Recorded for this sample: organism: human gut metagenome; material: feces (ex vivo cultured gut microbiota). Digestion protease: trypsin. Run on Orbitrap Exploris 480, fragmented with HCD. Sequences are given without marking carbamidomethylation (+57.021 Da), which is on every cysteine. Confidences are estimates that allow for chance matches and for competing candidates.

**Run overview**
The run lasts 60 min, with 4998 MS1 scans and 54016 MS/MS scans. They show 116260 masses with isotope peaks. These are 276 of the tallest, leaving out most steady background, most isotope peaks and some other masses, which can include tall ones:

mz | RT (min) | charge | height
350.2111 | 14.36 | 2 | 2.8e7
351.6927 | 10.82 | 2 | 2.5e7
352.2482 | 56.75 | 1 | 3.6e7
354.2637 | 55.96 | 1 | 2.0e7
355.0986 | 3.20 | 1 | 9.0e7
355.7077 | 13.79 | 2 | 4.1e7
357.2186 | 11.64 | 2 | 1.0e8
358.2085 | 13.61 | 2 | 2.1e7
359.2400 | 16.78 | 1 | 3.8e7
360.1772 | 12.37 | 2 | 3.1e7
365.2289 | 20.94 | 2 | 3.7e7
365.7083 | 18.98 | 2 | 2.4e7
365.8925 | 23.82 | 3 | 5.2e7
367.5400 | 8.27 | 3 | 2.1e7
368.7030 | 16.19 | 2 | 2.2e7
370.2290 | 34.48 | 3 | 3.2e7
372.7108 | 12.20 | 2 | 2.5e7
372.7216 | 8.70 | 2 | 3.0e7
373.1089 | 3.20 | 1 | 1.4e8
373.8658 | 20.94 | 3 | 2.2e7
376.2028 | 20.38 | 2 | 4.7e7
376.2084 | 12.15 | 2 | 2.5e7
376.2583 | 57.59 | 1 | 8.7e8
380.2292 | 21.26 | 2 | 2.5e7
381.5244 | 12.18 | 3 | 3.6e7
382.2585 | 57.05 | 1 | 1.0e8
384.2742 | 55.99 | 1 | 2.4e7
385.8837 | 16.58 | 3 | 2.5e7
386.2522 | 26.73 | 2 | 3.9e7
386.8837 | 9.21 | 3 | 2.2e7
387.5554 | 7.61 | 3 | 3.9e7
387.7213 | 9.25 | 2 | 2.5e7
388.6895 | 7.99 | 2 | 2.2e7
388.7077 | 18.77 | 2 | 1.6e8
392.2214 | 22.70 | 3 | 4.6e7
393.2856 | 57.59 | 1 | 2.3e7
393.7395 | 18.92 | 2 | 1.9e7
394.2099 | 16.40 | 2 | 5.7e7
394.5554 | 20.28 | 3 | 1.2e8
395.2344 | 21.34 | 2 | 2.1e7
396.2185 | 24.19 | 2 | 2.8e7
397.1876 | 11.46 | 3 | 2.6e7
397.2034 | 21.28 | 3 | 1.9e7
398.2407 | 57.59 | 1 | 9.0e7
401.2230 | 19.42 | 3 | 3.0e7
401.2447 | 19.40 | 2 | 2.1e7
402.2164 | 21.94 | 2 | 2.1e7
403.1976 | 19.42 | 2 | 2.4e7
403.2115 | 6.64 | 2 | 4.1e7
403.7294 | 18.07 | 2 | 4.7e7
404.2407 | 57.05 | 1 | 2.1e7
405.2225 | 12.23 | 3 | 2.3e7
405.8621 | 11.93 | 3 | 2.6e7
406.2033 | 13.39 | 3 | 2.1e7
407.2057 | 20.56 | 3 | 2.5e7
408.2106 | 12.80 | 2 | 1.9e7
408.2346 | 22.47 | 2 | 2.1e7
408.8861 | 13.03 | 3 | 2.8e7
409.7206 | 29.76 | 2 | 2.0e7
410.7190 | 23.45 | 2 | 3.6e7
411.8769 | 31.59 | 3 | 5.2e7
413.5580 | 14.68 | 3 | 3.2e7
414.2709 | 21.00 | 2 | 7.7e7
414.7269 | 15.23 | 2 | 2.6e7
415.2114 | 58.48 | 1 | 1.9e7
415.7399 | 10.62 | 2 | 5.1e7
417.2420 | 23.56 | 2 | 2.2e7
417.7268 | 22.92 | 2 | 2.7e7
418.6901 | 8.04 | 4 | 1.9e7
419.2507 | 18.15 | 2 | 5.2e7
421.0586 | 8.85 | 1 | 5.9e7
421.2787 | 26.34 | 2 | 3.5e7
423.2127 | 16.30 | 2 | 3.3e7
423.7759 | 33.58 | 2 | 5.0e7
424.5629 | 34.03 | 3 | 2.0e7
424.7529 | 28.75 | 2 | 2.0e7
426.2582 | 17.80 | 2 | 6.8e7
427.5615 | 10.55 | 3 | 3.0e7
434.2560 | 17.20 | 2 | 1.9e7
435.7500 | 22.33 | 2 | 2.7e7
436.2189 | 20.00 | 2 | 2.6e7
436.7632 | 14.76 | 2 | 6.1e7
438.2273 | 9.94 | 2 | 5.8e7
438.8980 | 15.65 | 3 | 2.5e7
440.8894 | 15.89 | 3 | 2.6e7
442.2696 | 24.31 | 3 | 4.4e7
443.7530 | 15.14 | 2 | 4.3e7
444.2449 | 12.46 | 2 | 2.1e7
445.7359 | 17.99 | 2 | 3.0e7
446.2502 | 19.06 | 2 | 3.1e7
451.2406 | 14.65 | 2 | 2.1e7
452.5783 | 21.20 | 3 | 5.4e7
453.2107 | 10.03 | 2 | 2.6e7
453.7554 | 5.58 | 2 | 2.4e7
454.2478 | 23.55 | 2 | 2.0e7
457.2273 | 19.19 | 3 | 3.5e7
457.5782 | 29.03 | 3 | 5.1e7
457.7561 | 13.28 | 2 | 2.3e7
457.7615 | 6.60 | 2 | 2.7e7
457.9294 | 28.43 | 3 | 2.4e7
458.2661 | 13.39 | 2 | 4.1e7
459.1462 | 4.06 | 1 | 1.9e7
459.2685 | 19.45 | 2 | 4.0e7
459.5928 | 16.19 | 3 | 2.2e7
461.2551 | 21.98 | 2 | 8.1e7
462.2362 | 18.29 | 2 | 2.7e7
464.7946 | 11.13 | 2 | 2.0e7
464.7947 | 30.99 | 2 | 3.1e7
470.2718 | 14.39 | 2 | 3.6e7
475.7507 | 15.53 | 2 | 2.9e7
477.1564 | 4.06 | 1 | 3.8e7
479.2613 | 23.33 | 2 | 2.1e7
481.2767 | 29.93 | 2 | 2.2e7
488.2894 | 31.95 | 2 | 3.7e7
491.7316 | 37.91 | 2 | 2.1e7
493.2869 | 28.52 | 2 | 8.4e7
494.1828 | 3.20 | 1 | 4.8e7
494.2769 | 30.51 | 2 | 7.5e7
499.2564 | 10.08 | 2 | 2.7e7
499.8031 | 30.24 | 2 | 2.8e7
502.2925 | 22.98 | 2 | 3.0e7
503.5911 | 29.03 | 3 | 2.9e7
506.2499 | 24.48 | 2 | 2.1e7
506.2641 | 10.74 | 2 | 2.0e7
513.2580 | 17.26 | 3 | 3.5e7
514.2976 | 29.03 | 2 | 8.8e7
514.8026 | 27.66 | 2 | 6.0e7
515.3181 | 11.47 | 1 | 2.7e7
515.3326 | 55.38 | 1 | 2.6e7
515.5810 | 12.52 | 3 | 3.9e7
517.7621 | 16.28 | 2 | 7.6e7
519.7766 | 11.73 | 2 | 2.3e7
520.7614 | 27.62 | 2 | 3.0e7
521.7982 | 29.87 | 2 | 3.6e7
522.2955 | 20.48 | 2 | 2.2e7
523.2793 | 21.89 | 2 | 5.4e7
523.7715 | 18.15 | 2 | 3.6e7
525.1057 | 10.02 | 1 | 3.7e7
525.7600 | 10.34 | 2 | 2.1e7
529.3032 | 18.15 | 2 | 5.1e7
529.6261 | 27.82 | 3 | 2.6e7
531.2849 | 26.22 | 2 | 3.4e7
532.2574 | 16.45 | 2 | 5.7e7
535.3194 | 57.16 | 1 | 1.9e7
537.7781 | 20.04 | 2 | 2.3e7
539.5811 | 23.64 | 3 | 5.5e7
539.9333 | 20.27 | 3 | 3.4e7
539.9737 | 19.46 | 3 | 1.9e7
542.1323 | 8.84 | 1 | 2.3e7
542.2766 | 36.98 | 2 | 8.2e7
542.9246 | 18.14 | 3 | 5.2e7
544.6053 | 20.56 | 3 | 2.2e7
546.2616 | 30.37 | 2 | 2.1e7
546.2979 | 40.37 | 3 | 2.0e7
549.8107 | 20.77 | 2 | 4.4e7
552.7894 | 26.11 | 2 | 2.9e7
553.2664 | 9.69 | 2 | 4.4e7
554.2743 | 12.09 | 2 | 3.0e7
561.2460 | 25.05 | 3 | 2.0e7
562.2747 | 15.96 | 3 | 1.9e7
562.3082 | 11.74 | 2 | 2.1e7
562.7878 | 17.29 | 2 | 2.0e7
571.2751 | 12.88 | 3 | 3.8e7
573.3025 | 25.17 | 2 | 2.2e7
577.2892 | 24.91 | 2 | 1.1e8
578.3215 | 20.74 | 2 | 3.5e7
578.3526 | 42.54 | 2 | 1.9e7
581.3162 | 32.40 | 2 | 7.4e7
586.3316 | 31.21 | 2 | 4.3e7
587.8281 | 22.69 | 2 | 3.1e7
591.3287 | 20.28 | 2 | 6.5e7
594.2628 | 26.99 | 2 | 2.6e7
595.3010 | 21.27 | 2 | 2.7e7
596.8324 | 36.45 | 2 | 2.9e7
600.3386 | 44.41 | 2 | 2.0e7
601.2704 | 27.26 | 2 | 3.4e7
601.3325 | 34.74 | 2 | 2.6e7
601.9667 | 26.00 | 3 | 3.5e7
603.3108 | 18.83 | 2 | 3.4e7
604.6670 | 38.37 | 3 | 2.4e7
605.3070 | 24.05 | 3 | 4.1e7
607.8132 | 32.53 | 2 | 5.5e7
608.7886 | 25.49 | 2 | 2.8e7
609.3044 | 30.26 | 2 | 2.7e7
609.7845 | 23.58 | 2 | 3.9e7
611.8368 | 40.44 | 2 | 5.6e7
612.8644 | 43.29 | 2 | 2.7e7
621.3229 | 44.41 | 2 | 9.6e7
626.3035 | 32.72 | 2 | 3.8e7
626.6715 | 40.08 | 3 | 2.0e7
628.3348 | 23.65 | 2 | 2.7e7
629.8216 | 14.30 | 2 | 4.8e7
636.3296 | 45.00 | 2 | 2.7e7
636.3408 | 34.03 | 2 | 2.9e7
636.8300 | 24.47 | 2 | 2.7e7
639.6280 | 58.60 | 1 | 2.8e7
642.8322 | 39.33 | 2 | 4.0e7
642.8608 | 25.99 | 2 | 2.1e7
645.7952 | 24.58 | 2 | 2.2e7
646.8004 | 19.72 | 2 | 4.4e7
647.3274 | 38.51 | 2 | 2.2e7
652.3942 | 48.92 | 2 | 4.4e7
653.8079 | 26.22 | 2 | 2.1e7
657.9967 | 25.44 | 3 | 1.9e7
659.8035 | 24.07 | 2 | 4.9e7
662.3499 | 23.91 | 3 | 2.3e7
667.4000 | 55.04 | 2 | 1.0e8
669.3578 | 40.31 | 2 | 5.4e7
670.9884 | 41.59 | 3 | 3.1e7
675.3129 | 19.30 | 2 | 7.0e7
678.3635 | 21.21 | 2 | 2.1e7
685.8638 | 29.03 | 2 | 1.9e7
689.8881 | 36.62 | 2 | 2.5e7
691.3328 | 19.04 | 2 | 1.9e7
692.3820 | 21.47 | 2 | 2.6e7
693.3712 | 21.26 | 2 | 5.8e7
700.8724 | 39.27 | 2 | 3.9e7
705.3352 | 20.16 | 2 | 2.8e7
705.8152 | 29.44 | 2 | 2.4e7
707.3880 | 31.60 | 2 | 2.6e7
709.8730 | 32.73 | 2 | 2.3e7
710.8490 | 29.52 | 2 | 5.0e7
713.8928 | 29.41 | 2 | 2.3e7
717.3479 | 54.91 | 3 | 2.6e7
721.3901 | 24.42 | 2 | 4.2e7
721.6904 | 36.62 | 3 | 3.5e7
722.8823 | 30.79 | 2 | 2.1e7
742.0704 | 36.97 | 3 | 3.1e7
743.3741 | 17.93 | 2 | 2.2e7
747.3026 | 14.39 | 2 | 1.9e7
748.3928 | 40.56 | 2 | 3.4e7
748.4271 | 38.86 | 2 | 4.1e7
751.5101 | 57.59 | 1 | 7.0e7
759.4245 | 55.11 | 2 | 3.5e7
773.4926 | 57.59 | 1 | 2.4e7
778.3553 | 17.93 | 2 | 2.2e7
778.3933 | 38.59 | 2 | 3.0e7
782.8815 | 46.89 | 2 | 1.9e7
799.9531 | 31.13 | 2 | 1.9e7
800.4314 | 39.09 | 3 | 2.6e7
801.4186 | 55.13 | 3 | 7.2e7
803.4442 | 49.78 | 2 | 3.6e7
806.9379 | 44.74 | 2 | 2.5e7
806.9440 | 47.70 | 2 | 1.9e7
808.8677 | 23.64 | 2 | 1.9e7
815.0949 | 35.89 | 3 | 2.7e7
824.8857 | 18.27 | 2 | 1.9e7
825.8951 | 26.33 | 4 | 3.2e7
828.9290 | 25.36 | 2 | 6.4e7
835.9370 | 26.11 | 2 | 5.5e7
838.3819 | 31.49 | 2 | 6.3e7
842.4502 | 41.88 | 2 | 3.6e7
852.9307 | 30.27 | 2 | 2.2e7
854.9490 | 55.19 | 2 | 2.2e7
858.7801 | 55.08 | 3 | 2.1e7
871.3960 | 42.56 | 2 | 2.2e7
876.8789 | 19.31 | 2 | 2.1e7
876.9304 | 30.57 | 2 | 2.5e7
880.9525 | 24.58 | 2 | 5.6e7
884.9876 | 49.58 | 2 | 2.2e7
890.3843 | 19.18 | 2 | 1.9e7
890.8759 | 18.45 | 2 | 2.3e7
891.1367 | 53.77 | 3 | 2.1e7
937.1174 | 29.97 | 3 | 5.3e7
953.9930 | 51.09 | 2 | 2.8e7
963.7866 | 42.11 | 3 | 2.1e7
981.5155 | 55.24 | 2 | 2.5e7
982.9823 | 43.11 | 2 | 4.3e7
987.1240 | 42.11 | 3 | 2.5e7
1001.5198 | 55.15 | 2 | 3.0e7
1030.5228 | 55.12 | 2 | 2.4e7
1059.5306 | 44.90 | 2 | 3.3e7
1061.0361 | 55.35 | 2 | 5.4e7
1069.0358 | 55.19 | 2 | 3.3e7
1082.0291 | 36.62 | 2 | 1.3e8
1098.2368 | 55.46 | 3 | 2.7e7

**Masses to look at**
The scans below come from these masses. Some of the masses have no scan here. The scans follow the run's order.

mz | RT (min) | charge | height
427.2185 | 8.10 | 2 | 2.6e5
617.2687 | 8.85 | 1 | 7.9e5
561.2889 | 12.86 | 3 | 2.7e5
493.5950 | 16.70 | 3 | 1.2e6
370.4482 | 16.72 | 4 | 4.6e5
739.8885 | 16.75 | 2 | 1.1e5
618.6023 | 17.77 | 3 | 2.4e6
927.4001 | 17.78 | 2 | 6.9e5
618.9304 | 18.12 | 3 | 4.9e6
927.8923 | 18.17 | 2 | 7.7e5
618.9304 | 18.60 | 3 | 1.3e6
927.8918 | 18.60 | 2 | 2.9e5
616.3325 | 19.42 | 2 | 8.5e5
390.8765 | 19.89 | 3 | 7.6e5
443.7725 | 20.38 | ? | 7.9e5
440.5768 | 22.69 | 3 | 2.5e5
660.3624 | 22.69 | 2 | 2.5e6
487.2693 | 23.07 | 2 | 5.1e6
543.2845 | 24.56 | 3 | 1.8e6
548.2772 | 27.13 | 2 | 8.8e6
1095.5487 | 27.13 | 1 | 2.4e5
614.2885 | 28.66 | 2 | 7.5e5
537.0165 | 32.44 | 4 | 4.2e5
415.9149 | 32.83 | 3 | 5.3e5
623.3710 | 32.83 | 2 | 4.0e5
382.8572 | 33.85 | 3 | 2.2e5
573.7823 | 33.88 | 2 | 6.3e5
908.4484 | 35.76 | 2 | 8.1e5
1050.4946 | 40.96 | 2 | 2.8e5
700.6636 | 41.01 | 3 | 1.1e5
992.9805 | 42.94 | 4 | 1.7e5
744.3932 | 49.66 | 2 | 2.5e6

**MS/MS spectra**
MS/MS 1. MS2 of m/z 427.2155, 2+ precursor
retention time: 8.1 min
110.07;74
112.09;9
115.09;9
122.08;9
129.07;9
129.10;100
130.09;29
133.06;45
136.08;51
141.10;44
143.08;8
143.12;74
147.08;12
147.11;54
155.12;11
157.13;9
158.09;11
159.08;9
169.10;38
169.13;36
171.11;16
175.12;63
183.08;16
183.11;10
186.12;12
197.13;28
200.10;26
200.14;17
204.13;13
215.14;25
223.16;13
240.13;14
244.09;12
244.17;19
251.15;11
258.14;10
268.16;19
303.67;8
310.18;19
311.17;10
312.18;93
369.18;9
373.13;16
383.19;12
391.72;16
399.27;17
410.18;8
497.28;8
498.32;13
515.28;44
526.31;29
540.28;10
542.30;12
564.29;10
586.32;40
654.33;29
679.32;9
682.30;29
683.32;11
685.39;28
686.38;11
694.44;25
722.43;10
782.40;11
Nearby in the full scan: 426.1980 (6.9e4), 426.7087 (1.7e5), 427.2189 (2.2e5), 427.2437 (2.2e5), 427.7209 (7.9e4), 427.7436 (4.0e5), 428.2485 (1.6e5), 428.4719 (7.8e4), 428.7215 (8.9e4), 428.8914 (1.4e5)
Leading candidate: AQNIDHR (confidence 98%)
Peaks accounted for: 110.07 (immonium H), 112.09 (immonium R-NH3), 158.09 (y1-NH3), 175.12 (y1), 183.08 (b2-NH3), 200.10 (b2), 312.18 (y2), 383.19 (y6-NH3(2+)), 410.18 (y3-NH3), 540.28 (y4), 654.33 (y5), 679.32 (b6), 782.40 (y6)

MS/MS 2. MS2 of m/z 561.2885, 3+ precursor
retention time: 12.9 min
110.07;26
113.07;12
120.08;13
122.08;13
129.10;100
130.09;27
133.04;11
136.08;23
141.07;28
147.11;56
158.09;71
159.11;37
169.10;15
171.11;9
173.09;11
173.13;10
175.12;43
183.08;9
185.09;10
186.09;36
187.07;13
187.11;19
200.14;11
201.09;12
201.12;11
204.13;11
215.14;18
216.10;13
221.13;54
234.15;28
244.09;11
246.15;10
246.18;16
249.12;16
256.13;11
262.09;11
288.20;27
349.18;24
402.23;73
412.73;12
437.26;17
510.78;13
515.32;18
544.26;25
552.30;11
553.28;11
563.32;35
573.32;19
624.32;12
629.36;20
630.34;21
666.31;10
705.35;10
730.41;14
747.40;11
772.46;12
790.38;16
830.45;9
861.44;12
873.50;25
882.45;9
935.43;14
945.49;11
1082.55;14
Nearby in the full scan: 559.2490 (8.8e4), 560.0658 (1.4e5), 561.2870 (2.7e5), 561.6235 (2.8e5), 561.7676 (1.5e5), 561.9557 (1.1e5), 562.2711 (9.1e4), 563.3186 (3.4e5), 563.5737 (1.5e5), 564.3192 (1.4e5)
Leading candidate: NANTAKHDTVDIPASK (confidence 99%)
Peaks accounted for: 110.07 (immonium H), 129.10 (y1-H2O), 130.09 (y1-NH3), 147.11 (y1), 158.09 (a2), 186.09 (b2), 234.15 (y2), 256.13 (internal PAS), 402.23 (y4), 515.32 (y5), 630.34 (y6), 830.45 (y8), 935.43 (b9-H2O), 945.49 (y9), 1082.55 (y10)

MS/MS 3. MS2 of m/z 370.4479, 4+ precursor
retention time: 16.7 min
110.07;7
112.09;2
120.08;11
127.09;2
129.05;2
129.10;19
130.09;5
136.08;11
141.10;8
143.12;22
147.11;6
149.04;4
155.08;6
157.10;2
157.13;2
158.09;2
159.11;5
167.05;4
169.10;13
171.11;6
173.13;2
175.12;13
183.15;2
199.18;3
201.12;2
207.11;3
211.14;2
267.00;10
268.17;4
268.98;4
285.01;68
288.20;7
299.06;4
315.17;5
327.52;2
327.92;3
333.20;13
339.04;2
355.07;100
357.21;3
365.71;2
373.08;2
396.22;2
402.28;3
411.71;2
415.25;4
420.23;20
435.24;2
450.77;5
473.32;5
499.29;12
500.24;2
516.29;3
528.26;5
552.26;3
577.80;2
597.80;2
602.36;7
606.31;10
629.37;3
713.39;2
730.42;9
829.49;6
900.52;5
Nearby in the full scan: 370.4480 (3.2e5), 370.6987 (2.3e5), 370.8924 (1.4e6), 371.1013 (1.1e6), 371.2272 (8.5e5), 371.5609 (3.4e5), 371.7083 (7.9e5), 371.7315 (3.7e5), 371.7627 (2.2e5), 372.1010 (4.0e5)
Leading candidate: AVPGVTDHREELR (confidence 99%)
Peaks accounted for: 110.07 (immonium H), 112.09 (immonium R-NH3), 143.12 (a2), 158.09 (y1-NH3), 171.11 (b2), 175.12 (y1), 268.17 (b3), 288.20 (y2), 327.92 (y11(4+)), 411.71 (y6-NH3(2+)), 420.23 (y6(2+)), 528.26 (y8(2+)), 577.80 (y9(2+)), 597.80 (y10-NH3(2+)), 606.31 (y10(2+))

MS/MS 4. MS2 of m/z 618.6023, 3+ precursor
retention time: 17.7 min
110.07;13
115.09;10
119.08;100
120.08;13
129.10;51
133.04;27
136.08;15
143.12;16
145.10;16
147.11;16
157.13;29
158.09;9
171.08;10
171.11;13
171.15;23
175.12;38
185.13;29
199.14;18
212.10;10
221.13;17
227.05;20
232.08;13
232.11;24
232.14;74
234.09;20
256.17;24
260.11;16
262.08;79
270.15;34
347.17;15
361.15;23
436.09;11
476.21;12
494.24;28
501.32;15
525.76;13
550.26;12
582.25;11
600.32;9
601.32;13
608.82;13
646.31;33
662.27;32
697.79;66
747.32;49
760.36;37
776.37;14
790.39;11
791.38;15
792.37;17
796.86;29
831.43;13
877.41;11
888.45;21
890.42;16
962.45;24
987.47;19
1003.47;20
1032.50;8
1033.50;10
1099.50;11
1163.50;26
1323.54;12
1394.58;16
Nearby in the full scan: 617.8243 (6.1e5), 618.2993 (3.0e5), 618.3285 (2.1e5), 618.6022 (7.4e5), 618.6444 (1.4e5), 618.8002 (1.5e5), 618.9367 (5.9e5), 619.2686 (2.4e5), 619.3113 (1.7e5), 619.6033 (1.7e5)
Leading candidate: TCVVACCDKNGLEDGR (confidence 99%)
Peaks accounted for: 133.04 (immonium C(cam)), 143.12 (internal VA-CO), 158.09 (y1-NH3), 171.11 (internal VA), 171.15 (internal VV-CO), 175.12 (y1), 199.14 (internal VV), 232.08 (internal AC), 232.11 (internal CV-CO), 232.14 (y2), 234.09 (a2), 260.11 (internal CV), 262.08 (b2), 347.17 (y3), 361.15 (b3), 436.09 (internal CCD), 476.21 (y4), 646.31 (y6), 662.27 (y11(2+)), 697.79 (y12(2+)), 747.32 (y13(2+)), 760.36 (y7), 796.86 (y14(2+)), 888.45 (y8), 1003.47 (y9), 1163.50 (y10), 1323.54 (y11), 1394.58 (y12)

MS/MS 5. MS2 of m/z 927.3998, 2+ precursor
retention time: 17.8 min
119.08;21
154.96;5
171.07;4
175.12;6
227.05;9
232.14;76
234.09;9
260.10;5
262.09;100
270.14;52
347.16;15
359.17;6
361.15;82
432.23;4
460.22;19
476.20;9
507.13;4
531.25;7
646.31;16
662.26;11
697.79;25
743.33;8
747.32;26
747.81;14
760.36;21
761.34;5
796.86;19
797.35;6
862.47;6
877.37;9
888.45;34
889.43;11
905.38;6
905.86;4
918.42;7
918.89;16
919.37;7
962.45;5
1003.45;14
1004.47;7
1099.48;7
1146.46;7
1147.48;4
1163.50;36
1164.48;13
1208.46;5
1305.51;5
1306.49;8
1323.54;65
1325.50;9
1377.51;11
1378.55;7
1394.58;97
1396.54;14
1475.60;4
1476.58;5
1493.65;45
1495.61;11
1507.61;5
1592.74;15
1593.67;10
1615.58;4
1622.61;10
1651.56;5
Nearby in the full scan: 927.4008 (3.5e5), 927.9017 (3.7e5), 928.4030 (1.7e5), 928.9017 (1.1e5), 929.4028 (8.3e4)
The same neutral mass as scan 4, in a different charge state and at about the same time. Shared peaks include scan 4's y8, y10, y11, y11(2+), y12, y12(2+), y13(2+) and y14(2+).
Leading candidate: TCVVACCDKNGLEDGR (confidence 99%)
Peaks accounted for: 175.12 (y1), 232.14 (y2), 234.09 (a2), 260.10 (internal CV), 262.09 (b2), 347.16 (y3), 359.17 (internal CVV), 361.15 (b3), 432.23 (a4), 460.22 (b4), 476.20 (y4), 507.13 (internal ACCD), 531.25 (b5), 646.31 (y6), 662.26 (y11(2+)), 697.79 (y12(2+)), 743.33 (y7-NH3), 747.32 (y13(2+)), 760.36 (y7), 796.86 (y14(2+)), 888.45 (y8), 918.89 (precursor-NH3(2+)), 1146.46 (y10-NH3), 1163.50 (y10), 1208.46 (b10), 1305.51 (y11-H2O), 1306.49 (y11-NH3), 1323.54 (y11), 1394.58 (y12), 1493.65 (y13), 1507.61 (b13), 1592.74 (y14)

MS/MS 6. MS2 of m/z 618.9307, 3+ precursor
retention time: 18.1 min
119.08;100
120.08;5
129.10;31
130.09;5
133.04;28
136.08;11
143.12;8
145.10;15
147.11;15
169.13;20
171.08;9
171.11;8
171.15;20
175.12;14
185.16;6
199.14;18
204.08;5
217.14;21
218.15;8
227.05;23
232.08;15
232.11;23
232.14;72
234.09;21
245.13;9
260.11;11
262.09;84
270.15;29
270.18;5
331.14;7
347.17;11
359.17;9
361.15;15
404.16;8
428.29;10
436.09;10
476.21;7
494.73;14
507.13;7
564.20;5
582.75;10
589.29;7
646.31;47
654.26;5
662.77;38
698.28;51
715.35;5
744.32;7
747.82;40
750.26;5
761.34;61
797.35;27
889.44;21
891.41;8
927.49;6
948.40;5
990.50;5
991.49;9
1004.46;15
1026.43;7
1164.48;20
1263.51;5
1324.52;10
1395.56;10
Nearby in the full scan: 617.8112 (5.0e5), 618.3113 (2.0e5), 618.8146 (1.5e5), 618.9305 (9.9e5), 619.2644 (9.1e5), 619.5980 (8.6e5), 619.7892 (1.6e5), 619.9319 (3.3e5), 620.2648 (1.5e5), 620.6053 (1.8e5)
Against scan 4, the neutral mass is about 0.99 Da heavier. Recurring here: that scan's b2, b3, y1, y2, y3, y4 and y6. Shifted by that mass: scan 4's y7 to 761.34, y8 to 889.44, y9 to 1004.46, y10 to 1164.48, y11 to 1324.52.
Leading candidate: TCVVACCDKN[+0.9840]GLEDGR (confidence 99%)
Peaks accounted for: 133.04 (immonium C(cam)), 143.12 (internal VA-CO), 171.11 (internal VA), 171.15 (internal VV-CO), 175.12 (y1), 199.14 (internal VV), 204.08 (internal AC-CO), 232.08 (internal AC), 232.11 (internal CV-CO), 232.14 (y2), 234.09 (a2), 260.11 (internal CV), 262.09 (b2), 270.18 (internal VVA), 331.14 (internal VAC), 347.17 (y3), 359.17 (internal CVV), 361.15 (b3), 404.16 (internal CDK), 436.09 (internal CCD), 476.21 (y4), 507.13 (internal ACCD), 582.75 (y10(2+)), 589.29 (y5), 646.31 (y6), 662.77 (y11(2+)), 698.28 (y12(2+)), 744.32 (y7-NH3), 747.82 (y13(2+)), 761.34 (y7), 797.35 (y14(2+)), 889.44 (y8), 1004.46 (y9), 1164.48 (y10), 1324.52 (y11), 1395.56 (y12)

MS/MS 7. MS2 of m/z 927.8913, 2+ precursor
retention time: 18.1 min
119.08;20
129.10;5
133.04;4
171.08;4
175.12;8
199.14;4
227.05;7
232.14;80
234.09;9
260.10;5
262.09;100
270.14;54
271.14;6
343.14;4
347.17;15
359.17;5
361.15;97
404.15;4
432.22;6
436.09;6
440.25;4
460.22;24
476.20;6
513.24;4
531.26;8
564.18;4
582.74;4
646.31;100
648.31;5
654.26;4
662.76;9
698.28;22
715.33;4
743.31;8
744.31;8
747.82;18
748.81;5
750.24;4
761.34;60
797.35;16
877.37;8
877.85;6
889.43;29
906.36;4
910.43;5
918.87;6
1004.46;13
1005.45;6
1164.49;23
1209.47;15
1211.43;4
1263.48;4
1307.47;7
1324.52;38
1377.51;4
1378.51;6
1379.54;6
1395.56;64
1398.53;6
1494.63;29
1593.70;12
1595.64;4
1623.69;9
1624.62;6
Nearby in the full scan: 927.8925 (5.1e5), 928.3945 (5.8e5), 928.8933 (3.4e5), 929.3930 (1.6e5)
Same neutral mass as scan 6, in a different charge state and at about the same time. The peaks in common include that scan's y9, y10, y11, y11(2+), y12, y12(2+), y13(2+) and y14(2+).
Leading candidate: TCVVACCDKN[+0.9840]GLEDGR (confidence 99%)
Peaks accounted for: 133.04 (immonium C(cam)), 175.12 (y1), 199.14 (internal VV), 232.14 (y2), 234.09 (a2), 262.09 (b2), 343.14 (b3-H2O), 347.17 (y3), 361.15 (b3), 460.22 (b4), 531.26 (b5), 646.31 (y6), 654.26 (y11-NH3(2+)), 662.76 (y11(2+)), 698.28 (y12(2+)), 744.31 (y7-NH3), 747.82 (y13(2+)), 761.34 (y7), 797.35 (y14(2+)), 877.37 (y15(2+)), 889.43 (y8), 1004.46 (y9), 1164.49 (y10), 1209.47 (b10), 1324.52 (y11), 1395.56 (y12), 1494.63 (y13), 1593.70 (y14)

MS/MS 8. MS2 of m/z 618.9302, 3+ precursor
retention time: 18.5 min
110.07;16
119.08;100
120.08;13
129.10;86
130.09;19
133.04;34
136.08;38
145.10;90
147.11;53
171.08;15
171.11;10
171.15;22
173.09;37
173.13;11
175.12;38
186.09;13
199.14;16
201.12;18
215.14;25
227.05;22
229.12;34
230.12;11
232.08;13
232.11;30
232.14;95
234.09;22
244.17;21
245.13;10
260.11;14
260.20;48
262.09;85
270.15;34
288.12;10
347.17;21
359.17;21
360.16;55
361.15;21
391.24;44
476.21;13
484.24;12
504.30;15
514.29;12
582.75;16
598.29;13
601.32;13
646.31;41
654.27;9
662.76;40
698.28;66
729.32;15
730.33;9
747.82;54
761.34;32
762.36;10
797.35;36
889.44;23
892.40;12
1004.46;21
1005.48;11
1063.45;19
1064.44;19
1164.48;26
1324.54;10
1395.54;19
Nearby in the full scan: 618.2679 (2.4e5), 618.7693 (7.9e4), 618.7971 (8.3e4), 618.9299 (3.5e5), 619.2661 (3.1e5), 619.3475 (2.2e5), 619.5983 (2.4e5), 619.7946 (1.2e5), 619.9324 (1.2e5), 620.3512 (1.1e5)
The same neutral mass as scan 7, in a different charge state and at about the same time. Recurring here: scan 7's y9, y10, y11, y11(2+), y12, y12(2+), y13(2+) and y14(2+).
Leading candidate: TCVVACCDKN[+0.9840]GLEDGR (confidence 99%)
Peaks accounted for: 133.04 (immonium C(cam)), 175.12 (y1), 232.14 (y2), 234.09 (a2), 262.09 (b2), 347.17 (y3), 361.15 (b3), 476.21 (y4), 582.75 (y10(2+)), 646.31 (y6), 662.76 (y11(2+)), 698.28 (y12(2+)), 747.82 (y13(2+)), 761.34 (y7), 797.35 (y14(2+)), 889.44 (y8), 1004.46 (y9), 1164.48 (y10), 1324.54 (y11), 1395.54 (y12)

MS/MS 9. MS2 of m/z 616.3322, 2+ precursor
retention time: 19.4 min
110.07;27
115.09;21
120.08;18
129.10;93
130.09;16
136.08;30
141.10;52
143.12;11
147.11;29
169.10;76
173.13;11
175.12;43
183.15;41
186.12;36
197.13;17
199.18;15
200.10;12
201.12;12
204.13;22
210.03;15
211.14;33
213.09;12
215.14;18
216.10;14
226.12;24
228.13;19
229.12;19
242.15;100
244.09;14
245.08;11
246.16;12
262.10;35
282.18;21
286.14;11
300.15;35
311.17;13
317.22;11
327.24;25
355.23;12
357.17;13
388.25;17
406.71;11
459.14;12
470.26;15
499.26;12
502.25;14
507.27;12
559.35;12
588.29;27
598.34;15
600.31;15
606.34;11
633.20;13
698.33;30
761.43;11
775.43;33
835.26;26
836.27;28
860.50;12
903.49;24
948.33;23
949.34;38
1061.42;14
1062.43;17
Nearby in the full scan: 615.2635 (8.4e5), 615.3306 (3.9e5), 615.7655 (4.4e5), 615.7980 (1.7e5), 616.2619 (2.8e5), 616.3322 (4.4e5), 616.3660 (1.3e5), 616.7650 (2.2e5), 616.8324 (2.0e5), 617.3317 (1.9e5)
Leading candidate: LSQQSEALTVR (confidence 85%)
Peaks accounted for: 173.13 (a2), 175.12 (y1), 201.12 (b2), 311.17 (b3-H2O), 507.27 (y9-H2O(2+)), 559.35 (y5), 775.43 (y7), 903.49 (y8)

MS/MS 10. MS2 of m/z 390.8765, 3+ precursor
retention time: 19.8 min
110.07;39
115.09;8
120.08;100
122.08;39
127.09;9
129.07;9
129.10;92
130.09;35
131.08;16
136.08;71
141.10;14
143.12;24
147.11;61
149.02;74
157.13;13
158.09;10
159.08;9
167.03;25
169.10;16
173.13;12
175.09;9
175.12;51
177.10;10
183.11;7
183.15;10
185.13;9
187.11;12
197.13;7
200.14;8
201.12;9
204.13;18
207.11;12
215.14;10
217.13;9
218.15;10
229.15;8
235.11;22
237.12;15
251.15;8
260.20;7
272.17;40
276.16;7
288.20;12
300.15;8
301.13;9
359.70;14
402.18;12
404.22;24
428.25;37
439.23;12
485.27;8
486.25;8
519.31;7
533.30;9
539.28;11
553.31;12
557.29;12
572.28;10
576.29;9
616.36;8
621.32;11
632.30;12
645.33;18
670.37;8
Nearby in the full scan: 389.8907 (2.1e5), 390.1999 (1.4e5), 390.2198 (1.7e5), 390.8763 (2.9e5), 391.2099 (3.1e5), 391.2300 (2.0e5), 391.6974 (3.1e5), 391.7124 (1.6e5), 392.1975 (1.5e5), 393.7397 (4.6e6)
Leading candidate: VTYHIEPPSK (confidence 95%)
Peaks accounted for: 110.07 (immonium H), 129.10 (y1-H2O), 130.09 (y1-NH3), 136.08 (immonium Y), 147.11 (y1), 173.13 (a2), 183.11 (b2-H2O), 201.12 (b2), 402.18 (internal TYH), 404.22 (y7(2+)), 428.25 (y4), 539.28 (y5-H2O), 557.29 (y5), 670.37 (y6)

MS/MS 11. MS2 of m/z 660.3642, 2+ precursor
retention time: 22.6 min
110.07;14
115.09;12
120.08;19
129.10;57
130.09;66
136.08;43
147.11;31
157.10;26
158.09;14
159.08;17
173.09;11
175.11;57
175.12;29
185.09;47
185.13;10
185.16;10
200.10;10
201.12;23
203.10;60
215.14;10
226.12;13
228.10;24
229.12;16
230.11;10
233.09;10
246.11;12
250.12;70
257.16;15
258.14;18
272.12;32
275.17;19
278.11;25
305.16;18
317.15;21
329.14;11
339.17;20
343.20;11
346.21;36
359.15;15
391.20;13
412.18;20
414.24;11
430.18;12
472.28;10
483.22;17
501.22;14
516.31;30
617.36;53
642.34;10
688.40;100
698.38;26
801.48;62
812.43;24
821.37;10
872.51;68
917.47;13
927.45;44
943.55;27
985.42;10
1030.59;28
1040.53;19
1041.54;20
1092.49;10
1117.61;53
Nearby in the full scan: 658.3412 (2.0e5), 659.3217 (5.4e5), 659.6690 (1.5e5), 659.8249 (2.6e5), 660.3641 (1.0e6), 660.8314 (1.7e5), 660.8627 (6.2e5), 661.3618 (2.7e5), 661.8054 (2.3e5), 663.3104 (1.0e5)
Leading candidate: TTSSAAIATGLAQK (confidence 99%)
Peaks accounted for: 129.10 (y1-H2O), 130.09 (y1-NH3), 147.11 (y1), 159.08 (internal SA), 173.09 (internal AT), 175.11 (a2), 185.09 (b2-H2O), 185.13 (internal AI), 200.10 (internal AQ), 203.10 (b2), 228.10 (internal SSA-H2O), 230.11 (internal SAA), 246.11 (internal SSA), 257.16 (y2-H2O), 258.14 (y2-NH3), 272.12 (b3-H2O), 275.17 (y2), 317.15 (internal SSAA), 343.20 (internal SAAI), 346.21 (y3), 359.15 (b4-H2O), 472.28 (y10(2+)), 501.22 (b6-H2O), 516.31 (y5), 617.36 (y6), 688.40 (y7), 801.48 (y8), 872.51 (y9), 943.55 (y10), 1030.59 (y11), 1117.61 (y12)

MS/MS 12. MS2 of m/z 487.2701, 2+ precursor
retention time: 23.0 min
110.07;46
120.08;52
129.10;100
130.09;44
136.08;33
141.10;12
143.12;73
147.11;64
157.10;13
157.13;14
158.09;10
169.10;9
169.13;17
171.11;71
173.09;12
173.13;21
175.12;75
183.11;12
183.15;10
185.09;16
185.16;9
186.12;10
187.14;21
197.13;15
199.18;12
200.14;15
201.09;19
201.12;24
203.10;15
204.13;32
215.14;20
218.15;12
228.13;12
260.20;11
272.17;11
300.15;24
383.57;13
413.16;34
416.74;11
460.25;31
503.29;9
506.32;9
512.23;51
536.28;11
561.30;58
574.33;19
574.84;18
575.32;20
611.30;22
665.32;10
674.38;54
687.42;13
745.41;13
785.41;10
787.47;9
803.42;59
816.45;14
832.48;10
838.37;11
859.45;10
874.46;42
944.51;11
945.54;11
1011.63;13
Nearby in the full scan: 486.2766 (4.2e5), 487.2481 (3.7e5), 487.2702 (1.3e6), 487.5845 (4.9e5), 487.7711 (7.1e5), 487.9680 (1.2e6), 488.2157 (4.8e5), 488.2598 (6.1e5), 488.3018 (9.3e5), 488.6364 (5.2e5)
Leading candidate: VAELTGLDR (confidence 99%)
Peaks accounted for: 143.12 (a2), 158.09 (y1-NH3), 171.11 (b2), 175.12 (y1), 300.15 (b3), 460.25 (y4), 561.30 (y5), 674.38 (y6), 785.41 (y7-H2O), 803.42 (y7), 874.46 (y8)

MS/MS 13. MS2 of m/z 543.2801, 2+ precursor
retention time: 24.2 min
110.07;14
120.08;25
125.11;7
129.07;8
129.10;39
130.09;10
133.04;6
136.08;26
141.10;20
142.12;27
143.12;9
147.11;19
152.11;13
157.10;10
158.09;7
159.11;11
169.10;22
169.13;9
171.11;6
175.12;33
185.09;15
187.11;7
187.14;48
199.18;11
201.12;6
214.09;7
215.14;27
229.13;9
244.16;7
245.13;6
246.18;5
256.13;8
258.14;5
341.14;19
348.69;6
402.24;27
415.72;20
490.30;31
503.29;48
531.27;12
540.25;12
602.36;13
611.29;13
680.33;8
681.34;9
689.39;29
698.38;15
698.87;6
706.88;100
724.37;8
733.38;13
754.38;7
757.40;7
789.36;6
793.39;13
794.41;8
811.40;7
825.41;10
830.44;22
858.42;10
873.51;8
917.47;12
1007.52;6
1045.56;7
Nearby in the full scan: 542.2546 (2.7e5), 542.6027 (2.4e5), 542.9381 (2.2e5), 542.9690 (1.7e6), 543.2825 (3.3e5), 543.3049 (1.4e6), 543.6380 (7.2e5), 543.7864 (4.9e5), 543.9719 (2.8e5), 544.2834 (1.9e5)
Leading candidate: APSPGADPFVK (confidence 90%)
Peaks accounted for: 120.08 (immonium F), 129.10 (y1-H2O), 130.09 (y1-NH3), 141.10 (a2), 147.11 (y1), 169.10 (b2), 246.18 (y2), 256.13 (b3), 341.14 (internal PGAD), 415.72 (y8(2+)), 490.30 (y4), 733.38 (y7), 830.44 (y8), 917.47 (y9)
Likely interfering peptide: LTPNRGDALSVTGVAR, charge 3, m/z 542.97; its peaks: 175.12 (y1), 215.14 (b2), 402.24 (y4), 503.29 (y5), 602.36 (y6), 689.39 (y7), 754.38 (b7), 825.41 (b8), 873.51 (y9), 1045.56 (y11)

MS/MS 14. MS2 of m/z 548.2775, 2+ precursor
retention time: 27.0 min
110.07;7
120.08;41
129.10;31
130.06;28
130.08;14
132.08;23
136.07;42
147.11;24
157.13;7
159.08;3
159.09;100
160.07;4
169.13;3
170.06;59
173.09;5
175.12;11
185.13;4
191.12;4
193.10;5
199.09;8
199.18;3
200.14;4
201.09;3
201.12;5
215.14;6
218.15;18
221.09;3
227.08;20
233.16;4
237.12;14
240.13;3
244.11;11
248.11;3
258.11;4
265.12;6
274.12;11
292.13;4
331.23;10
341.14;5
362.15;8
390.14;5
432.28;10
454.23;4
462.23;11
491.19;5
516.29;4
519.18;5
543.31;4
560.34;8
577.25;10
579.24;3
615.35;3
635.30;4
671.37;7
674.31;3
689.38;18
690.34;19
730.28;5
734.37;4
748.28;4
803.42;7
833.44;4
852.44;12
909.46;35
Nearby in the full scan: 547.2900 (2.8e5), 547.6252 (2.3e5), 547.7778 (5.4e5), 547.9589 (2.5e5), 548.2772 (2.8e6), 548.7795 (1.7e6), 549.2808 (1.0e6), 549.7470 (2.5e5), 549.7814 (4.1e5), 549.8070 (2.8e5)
Leading candidate: WGYEQTLAK (confidence 99%)
Peaks accounted for: 129.10 (y1-H2O), 130.08 (y1-NH3), 136.07 (immonium Y), 147.11 (y1), 157.13 (internal LA-CO), 159.09 (immonium W), 185.13 (internal LA), 193.10 (internal GY-CO), 200.14 (y2-H2O), 201.12 (y2-NH3), 215.14 (internal TL), 218.15 (y2), 221.09 (internal GY), 244.11 (b2), 258.11 (internal EQ), 331.23 (y3), 432.28 (y4), 543.31 (y5-NH3), 560.34 (y5), 671.37 (y6-H2O), 689.38 (y6), 748.28 (b6-NH3), 852.44 (y7), 909.46 (y8)

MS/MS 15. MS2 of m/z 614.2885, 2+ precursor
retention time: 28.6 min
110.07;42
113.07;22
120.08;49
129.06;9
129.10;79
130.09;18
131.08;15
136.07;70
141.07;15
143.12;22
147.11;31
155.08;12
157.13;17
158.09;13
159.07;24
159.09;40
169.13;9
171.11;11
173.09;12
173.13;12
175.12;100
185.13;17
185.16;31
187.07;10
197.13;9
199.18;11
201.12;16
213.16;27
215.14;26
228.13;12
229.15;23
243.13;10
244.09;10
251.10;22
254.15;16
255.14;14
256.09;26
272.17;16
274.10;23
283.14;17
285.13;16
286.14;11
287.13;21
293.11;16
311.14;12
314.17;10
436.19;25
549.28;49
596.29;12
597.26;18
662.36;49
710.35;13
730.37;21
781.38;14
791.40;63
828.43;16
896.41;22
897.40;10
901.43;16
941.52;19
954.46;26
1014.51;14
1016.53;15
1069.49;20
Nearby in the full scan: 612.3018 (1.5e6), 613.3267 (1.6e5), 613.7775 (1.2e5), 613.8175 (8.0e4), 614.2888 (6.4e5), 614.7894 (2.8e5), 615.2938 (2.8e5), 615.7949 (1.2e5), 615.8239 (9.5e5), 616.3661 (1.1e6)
Leading candidate: ASDYEILTCR (confidence 99%)
Peaks accounted for: 131.08 (a2), 136.07 (immonium Y), 141.07 (b2-H2O), 158.09 (y1-NH3), 159.07 (b2), 175.12 (y1), 256.09 (b3-H2O), 274.10 (b3), 436.19 (y3), 549.28 (y4), 662.36 (y5), 791.40 (y6), 954.46 (y7), 1069.49 (y8)

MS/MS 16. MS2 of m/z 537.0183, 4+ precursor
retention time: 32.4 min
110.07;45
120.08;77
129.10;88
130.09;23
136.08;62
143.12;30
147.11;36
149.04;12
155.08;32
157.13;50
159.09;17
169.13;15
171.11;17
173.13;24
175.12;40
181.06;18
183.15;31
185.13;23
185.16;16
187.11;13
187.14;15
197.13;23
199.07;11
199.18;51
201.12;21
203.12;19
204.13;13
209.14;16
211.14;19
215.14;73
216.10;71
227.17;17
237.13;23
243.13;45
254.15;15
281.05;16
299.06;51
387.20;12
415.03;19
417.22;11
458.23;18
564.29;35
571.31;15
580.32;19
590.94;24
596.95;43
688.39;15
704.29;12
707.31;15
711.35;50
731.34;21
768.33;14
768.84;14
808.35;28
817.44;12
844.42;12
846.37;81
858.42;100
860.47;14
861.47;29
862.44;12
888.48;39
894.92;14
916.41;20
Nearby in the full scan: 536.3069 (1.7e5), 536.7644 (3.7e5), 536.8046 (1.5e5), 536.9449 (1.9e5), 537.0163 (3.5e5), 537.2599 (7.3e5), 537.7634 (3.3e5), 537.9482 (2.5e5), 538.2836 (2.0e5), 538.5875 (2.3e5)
Leading candidate: LEIPGVKGEFEHTDANTMR picked at isotope +1 (confidence 80%)
Peaks accounted for: 110.07 (immonium H), 120.08 (immonium F), 175.12 (y1), 215.14 (a2), 243.13 (b2), 254.15 (internal PGV), 596.95 (y16(3+)), 704.29 (y12(2+)), 707.31 (y6), 808.35 (y7), 894.92 (y16(2+))

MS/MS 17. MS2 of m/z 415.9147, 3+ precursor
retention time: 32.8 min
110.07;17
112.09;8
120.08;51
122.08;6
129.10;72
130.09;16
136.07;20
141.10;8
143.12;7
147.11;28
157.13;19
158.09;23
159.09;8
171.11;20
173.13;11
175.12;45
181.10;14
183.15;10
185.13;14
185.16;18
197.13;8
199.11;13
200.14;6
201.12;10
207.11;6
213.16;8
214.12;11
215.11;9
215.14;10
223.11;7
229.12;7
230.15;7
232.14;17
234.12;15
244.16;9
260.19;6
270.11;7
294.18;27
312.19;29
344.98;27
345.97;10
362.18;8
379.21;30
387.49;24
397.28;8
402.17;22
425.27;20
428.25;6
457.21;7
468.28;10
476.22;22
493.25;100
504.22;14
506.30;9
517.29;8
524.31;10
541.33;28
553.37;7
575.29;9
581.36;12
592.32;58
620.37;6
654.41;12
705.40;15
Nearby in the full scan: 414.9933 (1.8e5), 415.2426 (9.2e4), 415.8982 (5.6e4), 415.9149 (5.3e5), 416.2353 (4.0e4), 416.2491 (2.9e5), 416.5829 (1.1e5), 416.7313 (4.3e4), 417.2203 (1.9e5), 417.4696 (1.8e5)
Leading candidate: TKPTLLVNFGR (confidence 95%)
Peaks accounted for: 112.09 (immonium R-NH3), 120.08 (immonium F), 158.09 (y1-NH3), 171.11 (internal PT-CO), 175.12 (y1), 181.10 (internal PT-H2O), 185.16 (internal LV-CO), 197.13 (internal TL-H2O), 199.11 (internal PT), 213.16 (internal LV), 214.12 (internal VN), 215.11 (y2-NH3), 215.14 (internal TL), 230.15 (b2), 232.14 (y2), 294.18 (internal PTL-H2O), 312.19 (internal PTL), 362.18 (y3-NH3), 379.21 (y3), 425.27 (internal PTLL), 428.25 (b4), 476.22 (y4-NH3), 493.25 (y4), 524.31 (b5-NH3), 541.33 (b5), 575.29 (y5-NH3), 592.32 (y5), 654.41 (b6), 705.40 (y6)

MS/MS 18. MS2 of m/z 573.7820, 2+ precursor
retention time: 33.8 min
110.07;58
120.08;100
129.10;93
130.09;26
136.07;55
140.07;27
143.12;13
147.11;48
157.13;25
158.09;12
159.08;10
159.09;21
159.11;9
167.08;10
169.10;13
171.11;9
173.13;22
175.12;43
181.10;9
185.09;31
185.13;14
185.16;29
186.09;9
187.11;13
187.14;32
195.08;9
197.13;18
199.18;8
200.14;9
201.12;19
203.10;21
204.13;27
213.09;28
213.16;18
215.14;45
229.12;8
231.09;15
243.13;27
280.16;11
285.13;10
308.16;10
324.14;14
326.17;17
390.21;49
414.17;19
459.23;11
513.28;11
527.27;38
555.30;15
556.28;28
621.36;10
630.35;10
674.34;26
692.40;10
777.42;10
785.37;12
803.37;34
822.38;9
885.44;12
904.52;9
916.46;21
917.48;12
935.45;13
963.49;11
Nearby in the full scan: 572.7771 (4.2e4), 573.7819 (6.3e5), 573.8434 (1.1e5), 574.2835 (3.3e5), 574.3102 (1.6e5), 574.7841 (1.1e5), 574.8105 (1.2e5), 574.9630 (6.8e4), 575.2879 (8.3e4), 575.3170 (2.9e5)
Leading candidate: ETLEFHWGK (confidence 99%)
Peaks accounted for: 110.07 (immonium H), 120.08 (immonium F), 129.10 (y1-H2O), 130.09 (y1-NH3), 147.11 (y1), 159.09 (immonium W), 187.11 (y2-NH3), 203.10 (a2), 204.13 (y2), 213.09 (b2-H2O), 231.09 (b2), 326.17 (b3-H2O), 390.21 (y3), 414.17 (internal EFH), 527.27 (y4), 674.34 (y5), 785.37 (y6-H2O), 803.37 (y6), 916.46 (y7)

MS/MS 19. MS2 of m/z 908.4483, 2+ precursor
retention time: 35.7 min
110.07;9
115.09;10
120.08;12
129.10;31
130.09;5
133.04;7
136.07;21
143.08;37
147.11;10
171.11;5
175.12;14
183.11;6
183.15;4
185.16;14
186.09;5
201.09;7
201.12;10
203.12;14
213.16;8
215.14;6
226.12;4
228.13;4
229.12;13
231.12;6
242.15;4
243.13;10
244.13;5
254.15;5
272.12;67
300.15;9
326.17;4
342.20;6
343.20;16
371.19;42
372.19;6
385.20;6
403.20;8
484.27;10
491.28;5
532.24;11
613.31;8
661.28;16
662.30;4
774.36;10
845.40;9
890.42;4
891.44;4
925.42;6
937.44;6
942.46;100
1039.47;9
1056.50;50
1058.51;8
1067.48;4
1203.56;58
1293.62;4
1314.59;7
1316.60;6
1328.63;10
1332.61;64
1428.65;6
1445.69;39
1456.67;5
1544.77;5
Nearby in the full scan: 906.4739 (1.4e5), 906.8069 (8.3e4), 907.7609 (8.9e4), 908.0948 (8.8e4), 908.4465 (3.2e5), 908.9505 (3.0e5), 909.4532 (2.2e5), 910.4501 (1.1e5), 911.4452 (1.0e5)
Leading candidate: AAEVIEFNPALEENNR (confidence 99%)
Peaks accounted for: 115.09 (a2), 120.08 (immonium F), 143.08 (b2), 175.12 (y1), 185.16 (internal VI-CO), 201.09 (internal AE), 201.12 (internal EV-CO), 213.16 (internal VI), 215.14 (internal IE-CO), 229.12 (internal EV), 243.13 (internal IE), 244.13 (a3), 272.12 (b3), 300.15 (internal AEV), 342.20 (internal EVI), 343.20 (a4), 371.19 (b4), 403.20 (y3), 484.27 (b5), 532.24 (y4), 613.31 (b6), 661.28 (y5), 774.36 (y6), 845.40 (y7), 925.42 (y8-NH3), 942.46 (y8), 1039.47 (y9-NH3), 1056.50 (y9), 1203.56 (y10), 1314.59 (y11-H2O), 1332.61 (y11), 1428.65 (y12-NH3), 1445.69 (y12), 1544.77 (y13)

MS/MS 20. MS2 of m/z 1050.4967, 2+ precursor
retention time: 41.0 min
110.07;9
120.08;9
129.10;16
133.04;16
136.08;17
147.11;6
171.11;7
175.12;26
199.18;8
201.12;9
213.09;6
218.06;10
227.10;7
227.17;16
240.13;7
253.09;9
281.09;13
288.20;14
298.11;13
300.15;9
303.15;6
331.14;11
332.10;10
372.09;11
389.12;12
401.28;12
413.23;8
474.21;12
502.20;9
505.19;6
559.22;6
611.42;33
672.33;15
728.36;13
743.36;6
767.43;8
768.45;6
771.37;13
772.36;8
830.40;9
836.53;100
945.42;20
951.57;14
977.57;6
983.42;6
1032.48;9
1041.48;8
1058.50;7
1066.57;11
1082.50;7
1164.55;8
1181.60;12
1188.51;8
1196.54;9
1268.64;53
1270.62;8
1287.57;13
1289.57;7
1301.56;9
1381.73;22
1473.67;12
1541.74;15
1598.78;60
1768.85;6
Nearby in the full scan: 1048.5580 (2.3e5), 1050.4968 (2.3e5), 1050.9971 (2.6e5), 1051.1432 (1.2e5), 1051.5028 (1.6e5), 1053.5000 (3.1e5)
Leading candidate: GNCGIGCISDDDPQPLLLR (confidence 98%)
Peaks accounted for: 133.04 (immonium C(cam)), 171.11 (internal GI), 175.12 (y1), 199.18 (internal LL-CO), 201.12 (internal IS), 213.09 (internal DP), 218.06 (internal CG), 227.17 (internal LL), 288.20 (y2), 331.14 (internal CGI), 332.10 (b3), 372.09 (b4-NH3), 389.12 (b4), 401.28 (y3), 474.21 (a5), 502.20 (b5), 559.22 (b6), 611.42 (y5), 771.37 (y13(2+)), 836.53 (y7), 951.57 (y8), 1041.48 (precursor-H2O(2+)), 1066.57 (y9), 1181.60 (y10), 1268.64 (y11), 1381.73 (y12), 1541.74 (y13), 1598.78 (y14), 1768.85 (y16)

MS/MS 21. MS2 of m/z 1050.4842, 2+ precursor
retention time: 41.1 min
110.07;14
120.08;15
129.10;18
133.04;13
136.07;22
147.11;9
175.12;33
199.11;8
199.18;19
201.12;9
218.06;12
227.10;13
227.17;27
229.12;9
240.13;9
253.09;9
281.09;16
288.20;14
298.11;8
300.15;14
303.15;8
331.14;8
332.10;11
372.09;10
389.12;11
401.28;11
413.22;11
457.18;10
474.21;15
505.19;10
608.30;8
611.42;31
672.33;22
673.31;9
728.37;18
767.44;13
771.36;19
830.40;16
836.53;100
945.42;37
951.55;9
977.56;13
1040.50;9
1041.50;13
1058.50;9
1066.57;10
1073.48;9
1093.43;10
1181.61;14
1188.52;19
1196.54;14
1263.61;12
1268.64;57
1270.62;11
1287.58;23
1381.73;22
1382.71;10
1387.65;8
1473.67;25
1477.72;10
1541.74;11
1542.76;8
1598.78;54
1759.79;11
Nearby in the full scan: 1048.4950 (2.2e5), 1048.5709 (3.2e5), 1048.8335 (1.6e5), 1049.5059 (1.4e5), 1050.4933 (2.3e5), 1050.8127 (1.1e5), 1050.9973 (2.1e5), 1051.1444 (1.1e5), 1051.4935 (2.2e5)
The same precursor as scan 20 and at about the same time. Shared peaks include that scan's y7, y8, y9, y10, y11, y12, y13 and y14.
Leading candidate: GNCGIGCISDDDPQPLLLR (confidence 90%)
Peaks accounted for: 133.04 (immonium C(cam)), 175.12 (y1), 288.20 (y2), 331.14 (internal CGI), 332.10 (b3), 372.09 (b4-NH3), 389.12 (b4), 401.28 (y3), 611.42 (y5), 836.53 (y7), 951.55 (y8), 1041.50 (precursor-H2O(2+)), 1066.57 (y9), 1181.61 (y10), 1268.64 (y11), 1381.73 (y12), 1541.74 (y13), 1598.78 (y14)

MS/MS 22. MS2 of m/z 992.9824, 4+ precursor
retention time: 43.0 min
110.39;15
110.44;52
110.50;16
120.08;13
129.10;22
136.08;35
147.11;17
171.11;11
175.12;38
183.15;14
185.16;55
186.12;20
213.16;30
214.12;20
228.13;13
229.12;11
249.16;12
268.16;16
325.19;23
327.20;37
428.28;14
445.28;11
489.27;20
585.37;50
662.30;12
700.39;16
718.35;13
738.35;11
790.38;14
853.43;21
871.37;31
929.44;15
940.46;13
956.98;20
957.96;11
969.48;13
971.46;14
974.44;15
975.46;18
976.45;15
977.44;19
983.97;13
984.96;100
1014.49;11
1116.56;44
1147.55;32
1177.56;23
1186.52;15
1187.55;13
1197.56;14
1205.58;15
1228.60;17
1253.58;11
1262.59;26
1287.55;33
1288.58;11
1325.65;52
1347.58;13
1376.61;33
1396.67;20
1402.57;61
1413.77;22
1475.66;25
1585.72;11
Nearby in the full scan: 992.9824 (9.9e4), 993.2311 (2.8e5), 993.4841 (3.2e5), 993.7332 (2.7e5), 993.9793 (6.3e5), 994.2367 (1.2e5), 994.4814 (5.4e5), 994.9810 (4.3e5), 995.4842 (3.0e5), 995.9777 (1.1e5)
Leading candidate: IVNVDQYHCGPIYGPTGANPLNIVNN[+0.9840]GICVNDKGER (confidence 85%)
Peaks accounted for: 136.08 (immonium Y), 175.12 (y1), 185.16 (a2), 213.16 (b2), 268.16 (internal GPI), 325.19 (internal NPL), 327.20 (b3), 489.27 (y4), 718.35 (y6), 738.35 (y13(2+)), 956.98 (y17(2+)), 969.48 (b8), 977.44 (y8), 1147.55 (y10), 1186.52 (b10), 1205.58 (y23(2+)), 1262.59 (y11), 1376.61 (y12), 1396.67 (b12), 1475.66 (y13)

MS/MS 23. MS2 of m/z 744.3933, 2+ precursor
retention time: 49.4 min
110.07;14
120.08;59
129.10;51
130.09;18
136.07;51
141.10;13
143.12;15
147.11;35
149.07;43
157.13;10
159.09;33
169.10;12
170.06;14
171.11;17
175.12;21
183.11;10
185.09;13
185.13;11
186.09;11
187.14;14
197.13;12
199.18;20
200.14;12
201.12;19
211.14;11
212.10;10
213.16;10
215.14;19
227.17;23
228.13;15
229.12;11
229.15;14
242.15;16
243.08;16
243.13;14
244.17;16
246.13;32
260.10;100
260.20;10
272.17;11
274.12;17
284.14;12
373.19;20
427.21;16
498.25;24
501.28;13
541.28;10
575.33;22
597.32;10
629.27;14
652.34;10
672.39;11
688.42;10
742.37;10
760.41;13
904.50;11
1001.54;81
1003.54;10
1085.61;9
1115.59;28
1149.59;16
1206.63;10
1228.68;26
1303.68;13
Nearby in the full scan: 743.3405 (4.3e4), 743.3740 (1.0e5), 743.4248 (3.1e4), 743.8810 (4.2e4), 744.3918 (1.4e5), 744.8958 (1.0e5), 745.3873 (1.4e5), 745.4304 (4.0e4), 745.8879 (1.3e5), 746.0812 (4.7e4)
Leading candidate: MQLNPSEISDLLK (confidence 70%); else MQLNPSEISDLIK (confidence 25%)
The I/L forms fit the peaks equally well.
Fragments explained for the leading candidate: 129.10 (y1-H2O), 130.09 (y1-NH3), 147.11 (y1), 243.08 (b2-NH3), 260.10 (b2), 260.20 (y2), 373.19 (b3), 427.21 (internal PSEI), 501.28 (y9(2+)), 575.33 (y5), 688.42 (y6), 904.50 (y8), 1001.54 (y9), 1115.59 (y10), 1228.68 (y11)

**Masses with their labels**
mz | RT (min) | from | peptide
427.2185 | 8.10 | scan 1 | AQNIDHR
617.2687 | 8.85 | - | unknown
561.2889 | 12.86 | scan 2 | NANTAKHDTVDIPASK
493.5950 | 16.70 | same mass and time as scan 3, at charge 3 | AVPGVTDHREELR
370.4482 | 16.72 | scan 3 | AVPGVTDHREELR
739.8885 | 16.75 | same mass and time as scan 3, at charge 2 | AVPGVTDHREELR
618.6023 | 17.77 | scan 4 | TCVVACCDKNGLEDGR
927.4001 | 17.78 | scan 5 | TCVVACCDKNGLEDGR
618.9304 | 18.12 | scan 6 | TCVVACCDKN[+0.9840]GLEDGR
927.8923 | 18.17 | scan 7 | TCVVACCDKN[+0.9840]GLEDGR
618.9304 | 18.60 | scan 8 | TCVVACCDKN[+0.9840]GLEDGR
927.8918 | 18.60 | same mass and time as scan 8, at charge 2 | TCVVACCDKN[+0.9840]GLEDGR
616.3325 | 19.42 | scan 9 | LSQQSEALTVR
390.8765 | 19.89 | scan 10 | VTYHIEPPSK
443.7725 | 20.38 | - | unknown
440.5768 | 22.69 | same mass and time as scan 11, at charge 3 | TTSSAAIATGLAQK
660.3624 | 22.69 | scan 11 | TTSSAAIATGLAQK
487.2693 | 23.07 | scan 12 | VAELTGLDR
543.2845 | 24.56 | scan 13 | APSPGADPFVK
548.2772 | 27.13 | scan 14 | WGYEQTLAK
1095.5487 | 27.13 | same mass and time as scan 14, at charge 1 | WGYEQTLAK
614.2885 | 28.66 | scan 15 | ASDYEILTCR
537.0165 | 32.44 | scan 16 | LEIPGVKGEFEHTDANTMR picked at isotope +1 (uncertain)
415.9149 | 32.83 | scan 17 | TKPTLLVNFGR
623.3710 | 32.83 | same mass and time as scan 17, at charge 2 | TKPTLLVNFGR
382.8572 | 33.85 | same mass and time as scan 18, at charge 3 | ETLEFHWGK
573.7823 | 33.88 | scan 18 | ETLEFHWGK
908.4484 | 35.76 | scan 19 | AAEVIEFNPALEENNR
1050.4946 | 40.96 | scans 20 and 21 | GNCGIGCISDDDPQPLLLR
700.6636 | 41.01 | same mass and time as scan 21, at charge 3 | GNCGIGCISDDDPQPLLLR
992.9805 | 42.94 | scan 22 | IVNVDQYHCGPIYGPTGANPLNIVNN[+0.9840]GICVNDKGER
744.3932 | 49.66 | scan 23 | MQLNPSEISDLLK (I or L uncertain)